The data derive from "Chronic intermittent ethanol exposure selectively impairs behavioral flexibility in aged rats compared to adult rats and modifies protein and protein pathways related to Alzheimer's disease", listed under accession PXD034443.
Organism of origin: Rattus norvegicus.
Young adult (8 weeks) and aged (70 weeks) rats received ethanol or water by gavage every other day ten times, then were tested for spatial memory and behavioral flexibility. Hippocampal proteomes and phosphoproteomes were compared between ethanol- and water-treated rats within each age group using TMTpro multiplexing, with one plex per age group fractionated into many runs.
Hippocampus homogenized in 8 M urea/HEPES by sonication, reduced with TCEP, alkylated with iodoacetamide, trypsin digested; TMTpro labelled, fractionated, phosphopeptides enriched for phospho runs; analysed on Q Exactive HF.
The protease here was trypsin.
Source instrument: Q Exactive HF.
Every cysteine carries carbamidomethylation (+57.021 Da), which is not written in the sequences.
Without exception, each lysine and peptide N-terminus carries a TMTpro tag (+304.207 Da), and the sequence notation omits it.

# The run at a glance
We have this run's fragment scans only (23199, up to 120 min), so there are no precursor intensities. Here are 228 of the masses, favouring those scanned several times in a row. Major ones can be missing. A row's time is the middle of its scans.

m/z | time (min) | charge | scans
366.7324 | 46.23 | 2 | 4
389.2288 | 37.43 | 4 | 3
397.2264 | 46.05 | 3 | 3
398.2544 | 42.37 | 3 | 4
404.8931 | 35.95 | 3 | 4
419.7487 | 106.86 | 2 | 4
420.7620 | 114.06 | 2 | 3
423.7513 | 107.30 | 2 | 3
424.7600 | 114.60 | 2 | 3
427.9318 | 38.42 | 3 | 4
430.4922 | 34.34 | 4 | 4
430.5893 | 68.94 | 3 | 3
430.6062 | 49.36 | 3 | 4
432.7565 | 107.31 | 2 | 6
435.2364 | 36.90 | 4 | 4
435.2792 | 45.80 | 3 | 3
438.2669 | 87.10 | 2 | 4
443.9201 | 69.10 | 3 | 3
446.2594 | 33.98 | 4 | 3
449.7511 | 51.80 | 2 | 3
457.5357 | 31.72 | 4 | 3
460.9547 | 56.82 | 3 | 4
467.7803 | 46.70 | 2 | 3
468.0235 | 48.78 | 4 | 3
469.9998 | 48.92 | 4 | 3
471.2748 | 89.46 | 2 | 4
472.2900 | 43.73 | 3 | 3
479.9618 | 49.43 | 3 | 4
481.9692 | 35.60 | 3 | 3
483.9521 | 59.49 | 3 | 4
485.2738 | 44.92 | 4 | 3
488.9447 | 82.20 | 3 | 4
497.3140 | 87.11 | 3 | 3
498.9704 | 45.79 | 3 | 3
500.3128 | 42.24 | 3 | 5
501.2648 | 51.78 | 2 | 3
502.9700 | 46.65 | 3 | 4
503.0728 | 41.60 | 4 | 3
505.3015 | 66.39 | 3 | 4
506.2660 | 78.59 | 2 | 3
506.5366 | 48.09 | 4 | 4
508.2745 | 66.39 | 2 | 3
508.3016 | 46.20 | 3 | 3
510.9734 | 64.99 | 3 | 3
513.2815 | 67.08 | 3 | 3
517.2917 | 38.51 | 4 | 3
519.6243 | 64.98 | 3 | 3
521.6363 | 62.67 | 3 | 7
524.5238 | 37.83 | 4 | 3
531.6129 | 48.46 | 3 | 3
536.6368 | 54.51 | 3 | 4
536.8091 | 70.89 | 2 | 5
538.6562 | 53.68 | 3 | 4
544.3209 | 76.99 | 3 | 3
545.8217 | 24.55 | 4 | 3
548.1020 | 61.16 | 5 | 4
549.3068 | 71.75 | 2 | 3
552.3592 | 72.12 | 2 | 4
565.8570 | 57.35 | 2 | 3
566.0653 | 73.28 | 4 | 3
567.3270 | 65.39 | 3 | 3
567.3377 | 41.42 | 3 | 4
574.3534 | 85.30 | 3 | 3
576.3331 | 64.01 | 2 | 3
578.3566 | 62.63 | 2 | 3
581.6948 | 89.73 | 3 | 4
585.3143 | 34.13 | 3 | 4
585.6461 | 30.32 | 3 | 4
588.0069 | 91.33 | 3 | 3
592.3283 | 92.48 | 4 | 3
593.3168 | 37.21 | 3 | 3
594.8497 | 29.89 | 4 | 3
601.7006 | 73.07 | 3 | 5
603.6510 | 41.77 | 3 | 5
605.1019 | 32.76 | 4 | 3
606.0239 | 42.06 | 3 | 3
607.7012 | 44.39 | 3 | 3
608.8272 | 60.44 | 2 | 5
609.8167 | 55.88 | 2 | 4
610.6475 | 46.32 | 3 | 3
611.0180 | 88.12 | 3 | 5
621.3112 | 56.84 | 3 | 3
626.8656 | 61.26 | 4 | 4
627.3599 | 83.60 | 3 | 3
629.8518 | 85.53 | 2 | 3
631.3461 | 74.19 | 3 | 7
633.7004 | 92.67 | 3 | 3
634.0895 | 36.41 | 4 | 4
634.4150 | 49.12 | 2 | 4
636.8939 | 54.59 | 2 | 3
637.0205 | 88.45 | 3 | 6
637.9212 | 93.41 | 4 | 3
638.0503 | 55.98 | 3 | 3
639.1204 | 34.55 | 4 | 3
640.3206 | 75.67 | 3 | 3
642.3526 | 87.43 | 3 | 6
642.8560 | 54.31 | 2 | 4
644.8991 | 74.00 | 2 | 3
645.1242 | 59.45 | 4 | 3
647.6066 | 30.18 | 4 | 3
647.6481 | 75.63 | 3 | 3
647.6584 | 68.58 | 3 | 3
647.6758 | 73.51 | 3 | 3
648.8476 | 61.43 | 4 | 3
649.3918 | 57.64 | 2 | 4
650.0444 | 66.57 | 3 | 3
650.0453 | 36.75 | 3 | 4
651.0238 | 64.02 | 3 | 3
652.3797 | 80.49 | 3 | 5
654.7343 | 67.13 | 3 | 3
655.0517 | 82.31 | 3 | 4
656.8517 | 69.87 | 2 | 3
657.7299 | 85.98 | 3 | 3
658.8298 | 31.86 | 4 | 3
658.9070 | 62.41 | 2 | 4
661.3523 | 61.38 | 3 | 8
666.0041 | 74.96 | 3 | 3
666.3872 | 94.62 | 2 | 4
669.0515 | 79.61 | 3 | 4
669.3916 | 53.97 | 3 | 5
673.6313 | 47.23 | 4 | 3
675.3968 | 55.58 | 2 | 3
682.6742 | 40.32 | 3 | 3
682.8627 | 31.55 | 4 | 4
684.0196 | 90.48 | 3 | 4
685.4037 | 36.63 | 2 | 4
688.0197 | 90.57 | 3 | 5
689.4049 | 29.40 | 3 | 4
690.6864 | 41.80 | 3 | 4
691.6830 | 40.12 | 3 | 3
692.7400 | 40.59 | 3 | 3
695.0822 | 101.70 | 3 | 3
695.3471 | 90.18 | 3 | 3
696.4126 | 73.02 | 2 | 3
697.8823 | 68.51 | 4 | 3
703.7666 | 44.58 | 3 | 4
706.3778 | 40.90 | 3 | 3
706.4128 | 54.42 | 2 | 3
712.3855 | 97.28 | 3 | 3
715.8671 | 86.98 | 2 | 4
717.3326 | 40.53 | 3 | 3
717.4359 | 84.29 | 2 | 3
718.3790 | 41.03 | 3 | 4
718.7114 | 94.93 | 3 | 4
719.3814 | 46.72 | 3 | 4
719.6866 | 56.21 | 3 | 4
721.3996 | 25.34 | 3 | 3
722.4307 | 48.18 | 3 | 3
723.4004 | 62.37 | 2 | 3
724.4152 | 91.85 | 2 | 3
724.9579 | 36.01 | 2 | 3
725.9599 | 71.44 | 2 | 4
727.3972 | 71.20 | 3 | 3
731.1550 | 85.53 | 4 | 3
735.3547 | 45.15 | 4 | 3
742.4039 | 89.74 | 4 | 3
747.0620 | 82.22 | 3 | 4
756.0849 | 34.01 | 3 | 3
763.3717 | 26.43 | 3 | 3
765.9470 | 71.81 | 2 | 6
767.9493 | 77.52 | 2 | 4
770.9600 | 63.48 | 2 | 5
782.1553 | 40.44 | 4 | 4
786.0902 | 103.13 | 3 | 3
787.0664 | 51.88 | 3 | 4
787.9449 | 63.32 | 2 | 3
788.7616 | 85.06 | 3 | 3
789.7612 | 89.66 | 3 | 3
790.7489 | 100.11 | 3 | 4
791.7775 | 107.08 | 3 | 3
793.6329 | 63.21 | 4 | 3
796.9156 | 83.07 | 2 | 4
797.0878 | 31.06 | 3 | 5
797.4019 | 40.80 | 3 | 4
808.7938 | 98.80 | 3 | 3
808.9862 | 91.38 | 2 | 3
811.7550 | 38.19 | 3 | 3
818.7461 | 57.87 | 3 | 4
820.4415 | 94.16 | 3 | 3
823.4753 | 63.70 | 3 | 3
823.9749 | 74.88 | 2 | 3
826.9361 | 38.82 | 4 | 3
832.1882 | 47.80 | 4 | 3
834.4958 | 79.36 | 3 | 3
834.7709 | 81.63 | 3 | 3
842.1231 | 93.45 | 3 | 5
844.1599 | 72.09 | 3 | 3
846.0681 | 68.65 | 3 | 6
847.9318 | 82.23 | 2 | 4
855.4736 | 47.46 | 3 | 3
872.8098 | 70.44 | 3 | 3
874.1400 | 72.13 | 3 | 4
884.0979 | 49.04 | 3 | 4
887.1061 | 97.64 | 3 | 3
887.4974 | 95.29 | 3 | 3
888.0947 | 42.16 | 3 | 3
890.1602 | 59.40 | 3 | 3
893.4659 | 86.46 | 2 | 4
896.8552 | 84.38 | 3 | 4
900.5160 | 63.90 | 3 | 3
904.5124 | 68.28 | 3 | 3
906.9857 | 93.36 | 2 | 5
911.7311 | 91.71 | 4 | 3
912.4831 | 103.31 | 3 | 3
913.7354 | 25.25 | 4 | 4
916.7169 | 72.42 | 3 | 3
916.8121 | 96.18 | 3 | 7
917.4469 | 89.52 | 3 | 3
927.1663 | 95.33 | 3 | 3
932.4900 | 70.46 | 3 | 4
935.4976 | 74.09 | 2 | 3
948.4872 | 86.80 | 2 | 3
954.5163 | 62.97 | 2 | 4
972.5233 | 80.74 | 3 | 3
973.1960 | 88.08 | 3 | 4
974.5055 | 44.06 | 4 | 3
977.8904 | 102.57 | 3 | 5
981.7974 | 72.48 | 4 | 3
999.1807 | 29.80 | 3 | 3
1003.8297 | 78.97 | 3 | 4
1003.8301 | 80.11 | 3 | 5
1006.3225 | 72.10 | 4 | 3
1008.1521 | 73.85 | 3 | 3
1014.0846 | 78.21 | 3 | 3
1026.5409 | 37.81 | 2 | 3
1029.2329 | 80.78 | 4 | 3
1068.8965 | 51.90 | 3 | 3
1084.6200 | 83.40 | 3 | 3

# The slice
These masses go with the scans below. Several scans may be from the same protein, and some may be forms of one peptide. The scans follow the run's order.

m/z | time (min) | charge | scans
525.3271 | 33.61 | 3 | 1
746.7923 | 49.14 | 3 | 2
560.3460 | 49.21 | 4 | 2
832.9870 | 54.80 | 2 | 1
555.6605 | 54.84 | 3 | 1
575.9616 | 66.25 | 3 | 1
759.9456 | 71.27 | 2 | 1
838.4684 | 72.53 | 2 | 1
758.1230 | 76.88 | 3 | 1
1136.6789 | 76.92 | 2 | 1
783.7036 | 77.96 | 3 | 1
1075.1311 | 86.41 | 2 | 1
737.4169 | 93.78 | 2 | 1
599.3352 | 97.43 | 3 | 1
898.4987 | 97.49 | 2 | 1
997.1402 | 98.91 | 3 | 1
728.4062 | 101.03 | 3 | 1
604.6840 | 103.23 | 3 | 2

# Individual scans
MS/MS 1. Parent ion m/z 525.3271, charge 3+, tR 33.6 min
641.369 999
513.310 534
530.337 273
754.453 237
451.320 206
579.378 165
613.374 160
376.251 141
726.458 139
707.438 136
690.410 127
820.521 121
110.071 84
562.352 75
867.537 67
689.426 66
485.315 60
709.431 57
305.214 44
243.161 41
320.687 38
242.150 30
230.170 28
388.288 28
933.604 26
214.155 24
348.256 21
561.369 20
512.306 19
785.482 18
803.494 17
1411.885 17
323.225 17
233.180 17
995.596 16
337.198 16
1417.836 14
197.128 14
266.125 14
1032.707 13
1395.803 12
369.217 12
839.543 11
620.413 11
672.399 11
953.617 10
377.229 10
Match: AHQILQQK (secure)
Annotated peaks:
mz,ion
110.071,imm. H
214.155,int(QI-CO)
242.150,int(QI)
266.125,int(HQ)
305.214,whole tag
348.256,a1
369.217,b4-NH3^2
376.251,b1
451.320,y1
485.315,a2
513.310,b2
561.369,y2-H2O
562.352,y2-NH3
579.378,y2
613.374,a3
641.369,b3
689.426,y3-H2O
690.410,y3-NH3
707.438,y3
726.458,a4
754.453,b4
803.494,y4-NH3
820.521,y4
839.543,a5
867.537,b5
933.604,y5
995.596,b6

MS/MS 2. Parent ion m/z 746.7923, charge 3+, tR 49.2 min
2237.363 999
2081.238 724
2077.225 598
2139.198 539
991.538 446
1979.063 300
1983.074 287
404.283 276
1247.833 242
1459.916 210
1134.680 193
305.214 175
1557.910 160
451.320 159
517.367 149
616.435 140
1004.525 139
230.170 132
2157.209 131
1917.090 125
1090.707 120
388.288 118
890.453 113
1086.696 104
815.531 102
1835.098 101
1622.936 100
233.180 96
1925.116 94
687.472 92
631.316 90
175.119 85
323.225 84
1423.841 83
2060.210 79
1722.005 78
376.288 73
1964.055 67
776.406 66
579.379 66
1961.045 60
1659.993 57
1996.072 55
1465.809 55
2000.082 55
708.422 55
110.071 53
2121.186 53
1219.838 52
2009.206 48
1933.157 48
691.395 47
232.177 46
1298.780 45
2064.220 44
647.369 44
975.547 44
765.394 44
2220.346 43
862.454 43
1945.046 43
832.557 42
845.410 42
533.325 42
Match: VIVAQKPDAEQK (secure)
Annotated peaks:
mz,ion
305.214,whole tag
376.288,a1
404.283,b1
451.320,y1
517.367,b2
579.379,y2
616.435,b3
687.472,b4
691.395,y3-NH3
708.422,y3
815.531,b5
991.538,y6
1219.838,a6
1247.833,b6
1423.841,y7
1459.916,b8
1622.936,y9
1659.993,b10
1722.005,y10
1835.098,y11

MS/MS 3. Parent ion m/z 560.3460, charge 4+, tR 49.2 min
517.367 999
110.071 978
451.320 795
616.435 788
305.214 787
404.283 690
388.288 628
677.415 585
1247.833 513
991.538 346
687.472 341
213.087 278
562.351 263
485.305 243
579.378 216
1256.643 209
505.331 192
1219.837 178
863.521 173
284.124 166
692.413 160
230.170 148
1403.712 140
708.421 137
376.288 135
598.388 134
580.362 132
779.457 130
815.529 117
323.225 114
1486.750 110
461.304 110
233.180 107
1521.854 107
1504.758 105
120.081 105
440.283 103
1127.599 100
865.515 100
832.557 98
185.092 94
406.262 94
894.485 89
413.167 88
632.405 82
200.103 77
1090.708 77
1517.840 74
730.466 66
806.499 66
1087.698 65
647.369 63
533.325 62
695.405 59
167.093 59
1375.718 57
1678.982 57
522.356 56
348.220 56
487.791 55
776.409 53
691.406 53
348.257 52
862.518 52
Same neutral mass as scan 2, in a different charge state and at about the same time. The peaks in common include that scan's b3, b4, b5, b6, y1, y2, y3 and y6.
Match: VIVAQKPDAEQK (secure)
Annotated peaks:
mz,ion
185.092,int(PD-CO)
200.103,int(AQ)
213.087,int(PD)
284.124,int(PDA)
305.214,whole tag
376.288,a1
404.283,b1
413.167,int(PDAE)
451.320,y1
517.367,b2
562.351,y2-NH3
579.378,y2
616.435,b3
632.405,int(AQK)
687.472,b4
708.421,y3
730.466,b8^2
779.457,y4
815.529,b5
894.485,y5
991.538,y6
1219.837,a6
1247.833,b6

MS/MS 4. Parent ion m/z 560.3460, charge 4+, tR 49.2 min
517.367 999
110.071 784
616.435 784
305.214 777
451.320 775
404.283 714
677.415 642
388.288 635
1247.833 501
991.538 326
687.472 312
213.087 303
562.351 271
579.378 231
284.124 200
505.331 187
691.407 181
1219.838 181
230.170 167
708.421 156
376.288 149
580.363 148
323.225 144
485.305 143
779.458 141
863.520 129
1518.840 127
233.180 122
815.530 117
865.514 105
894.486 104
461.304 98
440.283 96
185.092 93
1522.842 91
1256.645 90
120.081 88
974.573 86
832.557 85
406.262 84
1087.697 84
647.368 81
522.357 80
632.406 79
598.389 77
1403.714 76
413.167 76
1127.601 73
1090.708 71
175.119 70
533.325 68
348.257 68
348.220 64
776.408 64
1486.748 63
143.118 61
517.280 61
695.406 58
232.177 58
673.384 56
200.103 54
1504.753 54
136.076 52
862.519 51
Same precursor as scan 3 and at about the same time. Recurring here: that scan's b5, b6, y1, y2, y3, y4, y5 and y6.
Match: VIVAQKPDAEQK (secure)
Annotated peaks:
mz,ion
185.092,int(PD-CO)
200.103,int(AQ)
213.087,int(PD)
284.124,int(PDA)
305.214,whole tag
376.288,a1
404.283,b1
413.167,int(PDAE)
451.320,y1
517.367,b2
562.351,y2-NH3
579.378,y2
616.435,b3
632.406,int(AQK)
687.472,b4
708.421,y3
779.458,y4
815.530,b5
894.486,y5
991.538,y6
1219.838,a6
1247.833,b6

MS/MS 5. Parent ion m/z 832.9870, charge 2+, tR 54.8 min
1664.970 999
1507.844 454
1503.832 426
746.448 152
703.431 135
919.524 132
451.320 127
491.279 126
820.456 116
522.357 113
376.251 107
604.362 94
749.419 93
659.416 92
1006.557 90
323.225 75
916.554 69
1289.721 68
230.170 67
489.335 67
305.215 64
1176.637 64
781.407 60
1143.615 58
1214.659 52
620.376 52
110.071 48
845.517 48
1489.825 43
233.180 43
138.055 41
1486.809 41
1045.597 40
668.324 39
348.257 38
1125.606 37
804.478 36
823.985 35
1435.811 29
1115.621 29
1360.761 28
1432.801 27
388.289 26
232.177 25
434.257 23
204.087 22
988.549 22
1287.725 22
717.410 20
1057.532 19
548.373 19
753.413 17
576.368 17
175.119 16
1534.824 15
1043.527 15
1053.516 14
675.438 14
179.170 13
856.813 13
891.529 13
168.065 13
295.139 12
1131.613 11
Match: ALMEAVSHAK (secure)
Annotated peaks:
mz,ion
110.071,imm. H
305.215,whole tag
348.257,a1
376.251,b1
451.320,y1
489.335,b2
522.357,y2
620.376,b3
659.416,y3
746.448,y4
749.419,b4
820.456,b5
823.985,precursor-H2O^2
845.517,y5
891.529,a6
916.554,y6
919.524,b6
988.549,b7-H2O
1006.557,b7
1045.597,y7
1115.621,a8
1125.606,b8-H2O
1143.615,b8
1176.637,y8
1214.659,b9
1289.721,y9
1664.970,precursor

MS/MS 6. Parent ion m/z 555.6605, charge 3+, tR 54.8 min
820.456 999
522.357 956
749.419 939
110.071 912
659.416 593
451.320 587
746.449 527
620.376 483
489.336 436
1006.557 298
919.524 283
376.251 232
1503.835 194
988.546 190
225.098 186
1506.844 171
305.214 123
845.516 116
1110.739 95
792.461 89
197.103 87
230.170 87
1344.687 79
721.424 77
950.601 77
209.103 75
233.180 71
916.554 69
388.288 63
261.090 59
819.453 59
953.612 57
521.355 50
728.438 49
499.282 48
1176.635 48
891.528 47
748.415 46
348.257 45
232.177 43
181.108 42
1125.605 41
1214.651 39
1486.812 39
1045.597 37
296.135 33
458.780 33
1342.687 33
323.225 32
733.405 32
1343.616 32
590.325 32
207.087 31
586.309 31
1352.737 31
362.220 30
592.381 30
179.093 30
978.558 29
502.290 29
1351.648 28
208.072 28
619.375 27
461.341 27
Same neutral mass as scan 5, at another charge and at about the same time. Shared peaks include that scan's y1, y2, y3, y4, y5, y6, y7 and y8.
Match: ALMEAVSHAK (secure)
Annotated peaks:
mz,ion
110.071,imm. H
181.108,int(HA-CO)
197.103,int(SH-CO)
207.087,int(SH-H2O)
209.103,int(HA)
225.098,int(SH)
261.090,int(ME)
296.135,int(SHA)
305.214,whole tag
348.257,a1
376.251,b1
451.320,y1
458.780,y6^2
461.341,a2
489.336,b2
522.357,y2
592.381,a3
620.376,b3
659.416,y3
721.424,a4
728.438,y4-H2O
746.449,y4
749.419,b4
792.461,a5
820.456,b5
845.516,y5
891.528,a6
916.554,y6
919.524,b6
978.558,a7
988.546,b7-H2O
1006.557,b7
1045.597,y7
1125.605,b8-H2O
1176.635,y8
1214.651,b9

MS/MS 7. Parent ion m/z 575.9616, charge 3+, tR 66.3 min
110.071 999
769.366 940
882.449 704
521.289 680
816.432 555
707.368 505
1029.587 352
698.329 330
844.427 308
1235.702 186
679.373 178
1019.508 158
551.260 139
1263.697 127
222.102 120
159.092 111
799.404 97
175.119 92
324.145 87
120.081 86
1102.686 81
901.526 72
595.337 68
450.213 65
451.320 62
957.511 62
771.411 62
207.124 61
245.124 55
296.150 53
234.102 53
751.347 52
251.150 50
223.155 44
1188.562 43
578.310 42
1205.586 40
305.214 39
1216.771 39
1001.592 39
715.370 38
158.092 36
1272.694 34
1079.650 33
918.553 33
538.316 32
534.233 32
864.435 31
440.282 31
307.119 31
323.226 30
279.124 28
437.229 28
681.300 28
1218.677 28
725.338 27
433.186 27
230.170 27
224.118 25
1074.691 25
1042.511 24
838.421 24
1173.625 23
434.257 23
Match: TDWHLAFTGMSR (secure)
Annotated peaks:
mz,ion
110.071,imm. H
120.081,imm. F
158.092,y1-NH3
159.092,imm. W
175.119,y1
223.155,int(HL-CO)
245.124,y2-NH3
251.150,int(HL)
296.150,int(WH-CO)
305.214,whole tag
324.145,int(WH)
433.186,y4-NH3
437.229,int(WHL)
450.213,y4
521.289,b2
534.233,y5-NH3
551.260,y5
679.373,a3
681.300,y6-NH3
698.329,y6
707.368,b3
769.366,y7
816.432,a4
844.427,b4
864.435,y8-H2O
882.449,y8
957.511,b5
1019.508,y9
1188.562,y10-NH3
1205.586,y10

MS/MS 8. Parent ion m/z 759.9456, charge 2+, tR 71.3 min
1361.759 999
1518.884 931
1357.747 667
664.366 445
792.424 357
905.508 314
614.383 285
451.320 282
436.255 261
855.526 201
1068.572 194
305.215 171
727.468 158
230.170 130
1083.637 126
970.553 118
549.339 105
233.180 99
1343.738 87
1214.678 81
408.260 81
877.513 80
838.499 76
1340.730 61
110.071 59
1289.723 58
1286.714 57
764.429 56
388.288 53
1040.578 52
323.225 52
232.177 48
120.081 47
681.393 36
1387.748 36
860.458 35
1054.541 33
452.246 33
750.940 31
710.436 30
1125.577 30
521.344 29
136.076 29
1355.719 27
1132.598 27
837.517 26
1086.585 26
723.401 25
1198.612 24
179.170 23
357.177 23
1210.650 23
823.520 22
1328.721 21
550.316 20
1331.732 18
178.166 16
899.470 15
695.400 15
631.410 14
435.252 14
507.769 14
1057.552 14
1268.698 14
Match: MLDQLYK (secure)
Annotated peaks:
mz,ion
136.076,imm. Y
305.215,whole tag
357.177,int(LDQ)
408.260,a1
436.255,b1
451.320,y1
521.344,a2
549.339,b2
614.383,y2
664.366,b3
710.436,y3-NH3
727.468,y3
750.940,precursor-H2O^2
764.429,a4
792.424,b4
837.517,y4-H2O
838.499,y4-NH3
855.526,y4
877.513,a5
905.508,b5
970.553,y5
1040.578,a6
1068.572,b6
1083.637,y6
1518.884,precursor

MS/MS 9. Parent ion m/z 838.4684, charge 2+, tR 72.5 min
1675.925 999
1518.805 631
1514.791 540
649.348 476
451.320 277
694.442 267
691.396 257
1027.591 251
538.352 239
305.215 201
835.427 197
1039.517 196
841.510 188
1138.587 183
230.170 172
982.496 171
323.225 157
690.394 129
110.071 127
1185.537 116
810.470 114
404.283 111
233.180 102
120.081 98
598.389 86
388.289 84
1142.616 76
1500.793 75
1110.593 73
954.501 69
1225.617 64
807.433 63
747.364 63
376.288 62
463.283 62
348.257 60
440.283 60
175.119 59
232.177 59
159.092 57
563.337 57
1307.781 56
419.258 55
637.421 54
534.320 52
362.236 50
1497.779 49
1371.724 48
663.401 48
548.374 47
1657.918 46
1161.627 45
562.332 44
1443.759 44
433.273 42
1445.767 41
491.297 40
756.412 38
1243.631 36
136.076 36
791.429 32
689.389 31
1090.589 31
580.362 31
Match: GTADWFGVSK (secure)
Annotated peaks:
mz,ion
120.081,imm. F
159.092,imm. W
305.215,whole tag
362.236,b1
451.320,y1
463.283,b2
534.320,b3
538.352,y2
637.421,y3
649.348,b4
694.442,y4
807.433,a5
835.427,b5
841.510,y5
954.501,a6
982.496,b6
1027.591,y6
1039.517,b7
1110.593,a8
1138.587,b8
1142.616,y7
1225.617,b9
1675.925,precursor

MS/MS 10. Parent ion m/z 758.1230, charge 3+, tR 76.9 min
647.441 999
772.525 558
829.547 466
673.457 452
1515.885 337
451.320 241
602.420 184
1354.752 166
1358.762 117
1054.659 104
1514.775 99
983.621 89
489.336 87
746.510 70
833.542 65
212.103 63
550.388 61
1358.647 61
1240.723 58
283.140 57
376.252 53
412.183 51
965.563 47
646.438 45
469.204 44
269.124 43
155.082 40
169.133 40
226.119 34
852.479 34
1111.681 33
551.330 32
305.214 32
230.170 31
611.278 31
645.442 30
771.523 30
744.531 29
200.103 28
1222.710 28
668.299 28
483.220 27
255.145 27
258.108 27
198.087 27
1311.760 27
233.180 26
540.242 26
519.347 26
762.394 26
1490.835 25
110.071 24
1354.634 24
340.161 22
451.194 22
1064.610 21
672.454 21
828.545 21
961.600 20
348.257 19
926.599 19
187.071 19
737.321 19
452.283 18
Match: ALLAVGPGAGEAQSVPVK (secure)
Annotated peaks:
mz,ion
155.082,int(GP)
187.071,int(GE)
200.103,int(AQ)
212.103,int(GPG)
226.119,int(PGA)
258.108,int(AGE)
283.140,int(GPGA)
305.214,whole tag
348.257,a1
376.252,b1
412.183,int(PGAGE)
451.320,y1
483.220,int(PGAGEA)
489.336,b2
550.388,y2
602.420,b3
647.441,y3
673.457,b4
744.531,a5
746.510,y4
772.525,b5
829.547,b6
833.542,y5
926.599,b7
961.600,y6
983.621,b8
1054.659,b9
1111.681,b10
1222.710,b11-H2O
1240.723,b11
1311.760,b12

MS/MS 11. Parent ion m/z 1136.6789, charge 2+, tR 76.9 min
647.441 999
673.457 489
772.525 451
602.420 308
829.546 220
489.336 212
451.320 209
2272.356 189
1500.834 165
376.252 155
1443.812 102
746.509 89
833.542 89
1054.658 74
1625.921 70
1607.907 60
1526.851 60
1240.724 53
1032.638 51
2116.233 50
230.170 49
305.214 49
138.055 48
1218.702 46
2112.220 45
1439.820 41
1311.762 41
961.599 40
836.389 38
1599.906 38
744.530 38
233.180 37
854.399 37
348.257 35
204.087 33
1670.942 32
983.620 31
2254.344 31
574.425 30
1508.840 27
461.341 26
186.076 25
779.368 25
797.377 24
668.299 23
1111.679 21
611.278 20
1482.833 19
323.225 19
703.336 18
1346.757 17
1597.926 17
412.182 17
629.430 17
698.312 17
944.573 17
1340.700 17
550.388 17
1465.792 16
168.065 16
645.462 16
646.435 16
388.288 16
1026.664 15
The same neutral mass as scan 10, in a different charge state and at about the same time. Shared peaks include scan 10's b11, b12, y1, y2, y3, y4, y5 and y6.
Match: ALLAVGPGAGEAQSVPVK (secure)
Annotated peaks:
mz,ion
305.214,whole tag
348.257,a1
376.252,b1
412.182,int(PGAGE)
451.320,y1
461.341,a2
489.336,b2
550.388,y2
574.425,a3
602.420,b3
629.430,y3-H2O
645.462,a4
647.441,y3
673.457,b4
744.530,a5
746.509,y4
772.525,b5
829.546,b6
833.542,y5
944.573,y6-NH3
961.599,y6
983.620,b8
1026.664,a9
1032.638,y7
1054.658,b9
1111.679,b10
1218.702,y9
1240.724,b11
1311.762,b12
1346.757,y11
1439.820,b13
1443.812,y12
1482.833,y13-H2O
1500.834,y13
1508.840,b14-H2O
1526.851,b14
1597.926,a15
1599.906,y14
1607.907,b15-H2O
1625.921,b15
1670.942,y15
2272.356,precursor

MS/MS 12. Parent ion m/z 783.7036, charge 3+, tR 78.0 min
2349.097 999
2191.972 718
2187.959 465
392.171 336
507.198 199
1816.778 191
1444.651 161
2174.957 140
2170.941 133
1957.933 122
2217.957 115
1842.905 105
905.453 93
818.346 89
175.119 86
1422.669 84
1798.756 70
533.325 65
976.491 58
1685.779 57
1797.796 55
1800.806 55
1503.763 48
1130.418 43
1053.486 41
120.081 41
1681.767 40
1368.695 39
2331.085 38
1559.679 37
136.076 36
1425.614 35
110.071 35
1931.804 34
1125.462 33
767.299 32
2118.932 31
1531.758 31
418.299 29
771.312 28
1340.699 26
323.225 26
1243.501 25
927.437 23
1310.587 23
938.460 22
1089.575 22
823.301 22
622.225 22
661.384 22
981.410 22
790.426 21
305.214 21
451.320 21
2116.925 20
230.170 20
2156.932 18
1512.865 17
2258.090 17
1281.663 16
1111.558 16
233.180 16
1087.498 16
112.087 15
Match: LDQEDALLGSYPVDDGCR with a sodium ion in place of a proton (+21.982 Da); the site is not settled (probable)
Annotated peaks:
mz,ion
112.087,imm. R-NH3
136.076,imm. Y
175.119,y1
305.214,whole tag
392.171,y3
418.299,b1
507.198,y4
533.325,b2
622.225,y5
661.384,b3
790.426,b4
818.346,y7
927.437,b5
981.410,y8
1111.558,b7
1125.462,y10
1281.663,b9
1340.699,a10
1368.695,b10
1422.669,y13
1503.763,a11
1531.758,b11
1559.679,y14
1798.756,y16-H2O
1816.778,y16
1842.905,b14
1931.804,y17
1957.933,b15
2349.097,precursor

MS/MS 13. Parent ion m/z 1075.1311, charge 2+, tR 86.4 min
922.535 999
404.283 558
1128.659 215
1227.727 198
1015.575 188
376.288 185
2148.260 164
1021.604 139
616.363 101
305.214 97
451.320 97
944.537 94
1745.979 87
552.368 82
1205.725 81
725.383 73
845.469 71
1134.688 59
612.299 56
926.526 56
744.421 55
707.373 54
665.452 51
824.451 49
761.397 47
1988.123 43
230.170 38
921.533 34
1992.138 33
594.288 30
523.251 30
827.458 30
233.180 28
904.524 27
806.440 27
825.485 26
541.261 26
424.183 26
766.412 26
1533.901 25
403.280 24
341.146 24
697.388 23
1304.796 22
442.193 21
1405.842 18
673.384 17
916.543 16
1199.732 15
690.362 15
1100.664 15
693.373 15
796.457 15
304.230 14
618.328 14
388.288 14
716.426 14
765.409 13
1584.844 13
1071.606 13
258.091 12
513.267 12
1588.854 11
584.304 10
Match: VPDGATVALVPCLTK (secure)
Annotated peaks:
mz,ion
258.091,int(PC)
305.214,whole tag
341.146,int(PDGA)
376.288,a1
404.283,b1
442.193,int(PDGAT)
451.320,y1
541.261,int(PDGATV)
552.368,y2
616.363,b3
665.452,y3
673.384,b4
716.426,a5
744.421,b5
825.485,y4
827.458,b6-H2O
845.469,b6
904.524,y5-H2O
916.543,a7
922.535,y5
926.526,b7-H2O
944.537,b7
1015.575,b8
1021.604,y6
1100.664,a9
1128.659,b9
1134.688,y7
1199.732,a10
1205.725,y8
1227.727,b10
1304.796,y9
1405.842,y10
1533.901,y12
1745.979,y14

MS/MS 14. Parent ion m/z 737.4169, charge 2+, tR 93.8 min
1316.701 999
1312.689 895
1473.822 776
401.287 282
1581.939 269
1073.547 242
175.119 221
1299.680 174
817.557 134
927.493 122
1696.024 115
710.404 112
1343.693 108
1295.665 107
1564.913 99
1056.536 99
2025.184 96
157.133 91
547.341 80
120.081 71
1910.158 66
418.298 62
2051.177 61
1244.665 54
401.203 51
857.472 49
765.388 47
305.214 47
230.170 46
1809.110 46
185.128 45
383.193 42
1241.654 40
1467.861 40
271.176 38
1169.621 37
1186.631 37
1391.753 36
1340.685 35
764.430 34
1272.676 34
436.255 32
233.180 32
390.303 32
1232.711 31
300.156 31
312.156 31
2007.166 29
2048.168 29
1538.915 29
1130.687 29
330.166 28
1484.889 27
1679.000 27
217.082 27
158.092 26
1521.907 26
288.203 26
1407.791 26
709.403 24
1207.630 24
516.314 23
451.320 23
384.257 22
Match: LEYFTDILR (secure)
Annotated peaks:
mz,ion
120.081,imm. F
158.092,y1-NH3
175.119,y1
271.176,y2-NH3
288.203,y2
305.214,whole tag
312.156,int(TDI-H2O)
330.166,int(TDI)
384.257,y3-NH3
390.303,a1
401.287,y3
418.298,b1
516.314,y4
547.341,b2
710.404,b3
764.430,y6
857.472,b4
927.493,y7
1056.536,y8
1073.547,b6
1186.631,b7
1473.822,precursor

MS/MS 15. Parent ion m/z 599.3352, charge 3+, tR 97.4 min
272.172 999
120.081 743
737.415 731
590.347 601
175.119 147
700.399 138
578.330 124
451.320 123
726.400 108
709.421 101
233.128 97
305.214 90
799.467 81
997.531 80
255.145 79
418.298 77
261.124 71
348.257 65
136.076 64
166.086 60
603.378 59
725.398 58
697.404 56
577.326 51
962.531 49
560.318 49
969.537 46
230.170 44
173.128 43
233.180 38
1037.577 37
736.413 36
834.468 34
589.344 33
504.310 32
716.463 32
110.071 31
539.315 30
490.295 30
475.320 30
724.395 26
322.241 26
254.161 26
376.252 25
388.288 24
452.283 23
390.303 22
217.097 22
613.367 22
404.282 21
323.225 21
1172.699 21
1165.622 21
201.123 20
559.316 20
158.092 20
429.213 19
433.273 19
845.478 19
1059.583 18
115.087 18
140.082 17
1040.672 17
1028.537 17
Match: LGDFPYVSILDPR (secure)
Annotated peaks:
mz,ion
120.081,imm. F
136.076,imm. Y
158.092,y1-NH3
173.128,int(SI-CO)
175.119,y1
201.123,int(SI)
233.128,int(PY-CO)
254.161,y2-H2O
255.145,y2-NH3
261.124,int(PY)
272.172,y2
305.214,whole tag
390.303,a1
418.298,b1
475.320,b2
590.347,b3
613.367,y5
700.399,y6
709.421,a4
737.415,b4
799.467,y7
834.468,b5
962.531,y8
969.537,a6
997.531,b6
1059.583,y9
1165.622,b8-H2O

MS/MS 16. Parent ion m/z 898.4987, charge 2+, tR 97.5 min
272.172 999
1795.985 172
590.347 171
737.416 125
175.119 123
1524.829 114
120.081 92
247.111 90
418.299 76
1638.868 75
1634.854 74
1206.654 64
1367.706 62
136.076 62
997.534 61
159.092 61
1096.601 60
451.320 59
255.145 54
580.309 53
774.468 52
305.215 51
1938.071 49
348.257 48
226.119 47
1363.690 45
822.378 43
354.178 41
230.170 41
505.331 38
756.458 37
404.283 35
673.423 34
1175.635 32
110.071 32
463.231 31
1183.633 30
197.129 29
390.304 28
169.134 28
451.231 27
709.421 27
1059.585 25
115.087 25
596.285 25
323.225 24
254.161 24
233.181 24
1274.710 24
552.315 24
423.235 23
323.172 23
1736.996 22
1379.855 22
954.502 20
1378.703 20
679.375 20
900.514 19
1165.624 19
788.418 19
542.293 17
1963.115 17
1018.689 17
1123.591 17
Same neutral mass as scan 15, in a different charge state and at about the same time. Shared peaks include scan 15's b1, b3, b4, b6, y1, y2 and y9.
Match: LGDFPYVSILDPR (secure)
Annotated peaks:
mz,ion
120.081,imm. F
136.076,imm. Y
175.119,y1
254.161,y2-H2O
255.145,y2-NH3
272.172,y2
305.215,whole tag
390.304,a1
418.299,b1
590.347,b3
709.421,a4
737.416,b4
997.534,b6
1059.585,y9
1096.601,b7
1165.624,b8-H2O
1183.633,b8
1206.654,y10
1378.703,y12
1524.829,b11
1795.985,precursor
Likely also present: KPALPYTPGSDVAGIIESVGDGVSAFK, 4+, precursor 897.76. Ions: y1 451.320, y4 756.458, b4 1018.689, b7 1379.855, b14 1963.115

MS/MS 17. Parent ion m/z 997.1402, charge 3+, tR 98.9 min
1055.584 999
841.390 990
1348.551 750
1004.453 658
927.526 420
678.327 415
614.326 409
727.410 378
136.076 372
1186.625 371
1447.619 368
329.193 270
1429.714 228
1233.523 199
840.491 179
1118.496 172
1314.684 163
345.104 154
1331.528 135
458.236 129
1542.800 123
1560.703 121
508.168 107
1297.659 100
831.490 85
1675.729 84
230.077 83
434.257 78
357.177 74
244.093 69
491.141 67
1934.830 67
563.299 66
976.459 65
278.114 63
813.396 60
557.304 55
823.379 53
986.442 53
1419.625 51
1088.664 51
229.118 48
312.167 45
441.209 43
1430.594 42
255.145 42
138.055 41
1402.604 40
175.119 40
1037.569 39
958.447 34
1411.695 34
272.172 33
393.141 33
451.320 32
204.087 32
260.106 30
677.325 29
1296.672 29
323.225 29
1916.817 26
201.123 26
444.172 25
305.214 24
Match: EEDYYNDDVLDQMGASILGVEGPR (secure)
Annotated peaks:
mz,ion
136.076,imm. Y
175.119,y1
201.123,int(SI)
229.118,int(LD)
230.077,int(ND)
244.093,int(DQ)
255.145,y2-NH3
260.106,int(QM)
272.172,y2
278.114,int(YN)
305.214,whole tag
312.167,y3-NH3
329.193,y3
345.104,int(NDD)
357.177,int(LDQ)
393.141,int(YND)
434.257,b1
441.209,y4-NH3
444.172,int(NDDV)
458.236,y4
508.168,int(YNDD)
557.304,y5
563.299,b2
614.326,y6
678.327,b3
727.410,y7
813.396,a4
823.379,b4-H2O
840.491,y8
841.390,b4
927.526,y9
976.459,a5
986.442,b5-H2O
1004.453,b5
1037.569,y11-H2O
1055.584,y11
1118.496,b6
1186.625,y12
1233.523,b7
1296.672,y13-H2O
1297.659,y13-NH3
1314.684,y13
1331.528,b8-NH3
1348.551,b8
1411.695,y14-H2O
1419.625,a9
1429.714,y14
1430.594,b9-NH3
1447.619,b9
1542.800,y15
1560.703,b10
1675.729,b11
1916.817,b13-H2O
1934.830,b13

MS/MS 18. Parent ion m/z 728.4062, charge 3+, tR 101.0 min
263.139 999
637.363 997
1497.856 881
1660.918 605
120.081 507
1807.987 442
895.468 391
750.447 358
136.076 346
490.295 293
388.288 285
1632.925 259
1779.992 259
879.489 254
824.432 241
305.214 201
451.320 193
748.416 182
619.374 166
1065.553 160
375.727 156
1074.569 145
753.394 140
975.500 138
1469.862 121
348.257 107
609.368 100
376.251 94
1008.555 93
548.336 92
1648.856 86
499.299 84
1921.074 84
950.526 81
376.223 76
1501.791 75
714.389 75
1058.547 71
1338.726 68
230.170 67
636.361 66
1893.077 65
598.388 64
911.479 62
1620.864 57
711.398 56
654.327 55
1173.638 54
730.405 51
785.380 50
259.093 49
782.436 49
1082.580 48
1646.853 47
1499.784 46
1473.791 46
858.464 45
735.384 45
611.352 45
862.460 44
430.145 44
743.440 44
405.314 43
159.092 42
Match: ANFIEADKYFLPF (secure)
Annotated peaks:
mz,ion
120.081,imm. F
136.076,imm. Y
263.139,y2
305.214,whole tag
348.257,a1
376.223,y3
376.251,b1
490.295,b2
548.336,int(DK)
609.368,a3
619.374,int(ADK)
637.363,b3
711.398,int(DKY)
743.440,int(KYF)
748.416,int(EADK)
750.447,b4
782.436,int(ADKY)
858.464,int(DKYF)
862.460,b5-NH3
879.489,b5
950.526,b6
1065.553,b7
1469.862,a8
1497.856,b8
1632.925,a9
1660.918,b9
1779.992,a10
1807.987,b10
1893.077,a11
1921.074,b11

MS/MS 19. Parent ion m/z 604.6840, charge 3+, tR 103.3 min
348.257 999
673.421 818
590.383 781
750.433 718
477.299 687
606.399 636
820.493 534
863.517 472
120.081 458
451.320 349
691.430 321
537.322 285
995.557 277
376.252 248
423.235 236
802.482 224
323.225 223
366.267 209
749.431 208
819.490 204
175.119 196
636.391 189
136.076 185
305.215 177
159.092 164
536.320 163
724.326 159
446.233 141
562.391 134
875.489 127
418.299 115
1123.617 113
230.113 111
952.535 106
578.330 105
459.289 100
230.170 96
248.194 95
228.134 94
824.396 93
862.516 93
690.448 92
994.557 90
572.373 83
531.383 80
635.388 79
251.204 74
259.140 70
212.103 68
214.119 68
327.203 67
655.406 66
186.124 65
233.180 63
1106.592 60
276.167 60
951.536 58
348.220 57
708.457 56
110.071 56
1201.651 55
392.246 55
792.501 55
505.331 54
Match: ATLTQMLNVIFTR (secure)
Annotated peaks:
mz,ion
120.081,imm. F
175.119,y1
186.124,int(NV-CO)
212.103,int(TQ-H2O)
214.119,int(NV)
228.134,int(LN)
230.113,int(TQ)
259.140,y2-NH3
276.167,y2
305.215,whole tag
327.203,int(LNV)
348.257,a1
376.252,b1
423.235,y3
459.289,b2-H2O
477.299,b2
536.320,y4
562.391,a3
572.373,b3-H2O
590.383,b3
635.388,y5
673.421,b4-H2O
691.430,b4
749.431,y6
819.490,b5
862.516,y7

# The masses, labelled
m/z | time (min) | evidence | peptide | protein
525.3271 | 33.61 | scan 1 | AHQILQQK | Plch2
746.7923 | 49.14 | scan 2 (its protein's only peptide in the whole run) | VIVAQKPDAEQK | Cwc22 (rests on one peptide)
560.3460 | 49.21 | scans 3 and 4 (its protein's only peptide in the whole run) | VIVAQKPDAEQK | Cwc22 (rests on one peptide)
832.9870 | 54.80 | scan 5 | ALMEAVSHAK | Arfgef2
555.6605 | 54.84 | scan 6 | ALMEAVSHAK | Arfgef2
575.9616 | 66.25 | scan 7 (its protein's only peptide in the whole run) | TDWHLAFTGMSR | Prrc1 (rests on one peptide)
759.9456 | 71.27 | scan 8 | MLDQLYK | Plxnb1
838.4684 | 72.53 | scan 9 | GTADWFGVSK | Rhbdf1
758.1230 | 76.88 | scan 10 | ALLAVGPGAGEAQSVPVK | Plxnb1
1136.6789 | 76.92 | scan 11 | ALLAVGPGAGEAQSVPVK | Plxnb1
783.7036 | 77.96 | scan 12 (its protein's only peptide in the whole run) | LDQEDALLGSYPVDDGCR with a sodium ion in place of a proton (+21.982 Da) (unlocalised) | Tbcb (rests on one peptide)
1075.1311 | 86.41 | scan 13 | VPDGATVALVPCLTK | Plxnb1
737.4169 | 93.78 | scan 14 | LEYFTDILR | Plxnb1
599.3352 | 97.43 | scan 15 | LGDFPYVSILDPR | Ubxn7
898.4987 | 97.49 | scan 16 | LGDFPYVSILDPR | Ubxn7
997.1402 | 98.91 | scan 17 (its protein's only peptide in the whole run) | EEDYYNDDVLDQMGASILGVEGPR | Nlrx1 (rests on one peptide)
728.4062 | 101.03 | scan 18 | ANFIEADKYFLPF | Arfgef2
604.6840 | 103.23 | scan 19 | ATLTQMLNVIFTR | Arfgef2

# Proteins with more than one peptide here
- Scans 5, 6, 18 and 19: 3 peptides of Brefeldin A-inhibited guanine nucleotide-exchange protein 2 (Arfgef2, Q7TSU1). These scans cover residues 60-72, 184-196 and 876-885 of its 1791 residues.
- Scans 8, 10, 11, 13 and 14: 4 peptides of Plexin-B1 (Plxnb1, D3ZDX5). These scans cover residues 1635-1643, 1739-1756, 1770-1776 and 1827-1841 of its 2121 residues.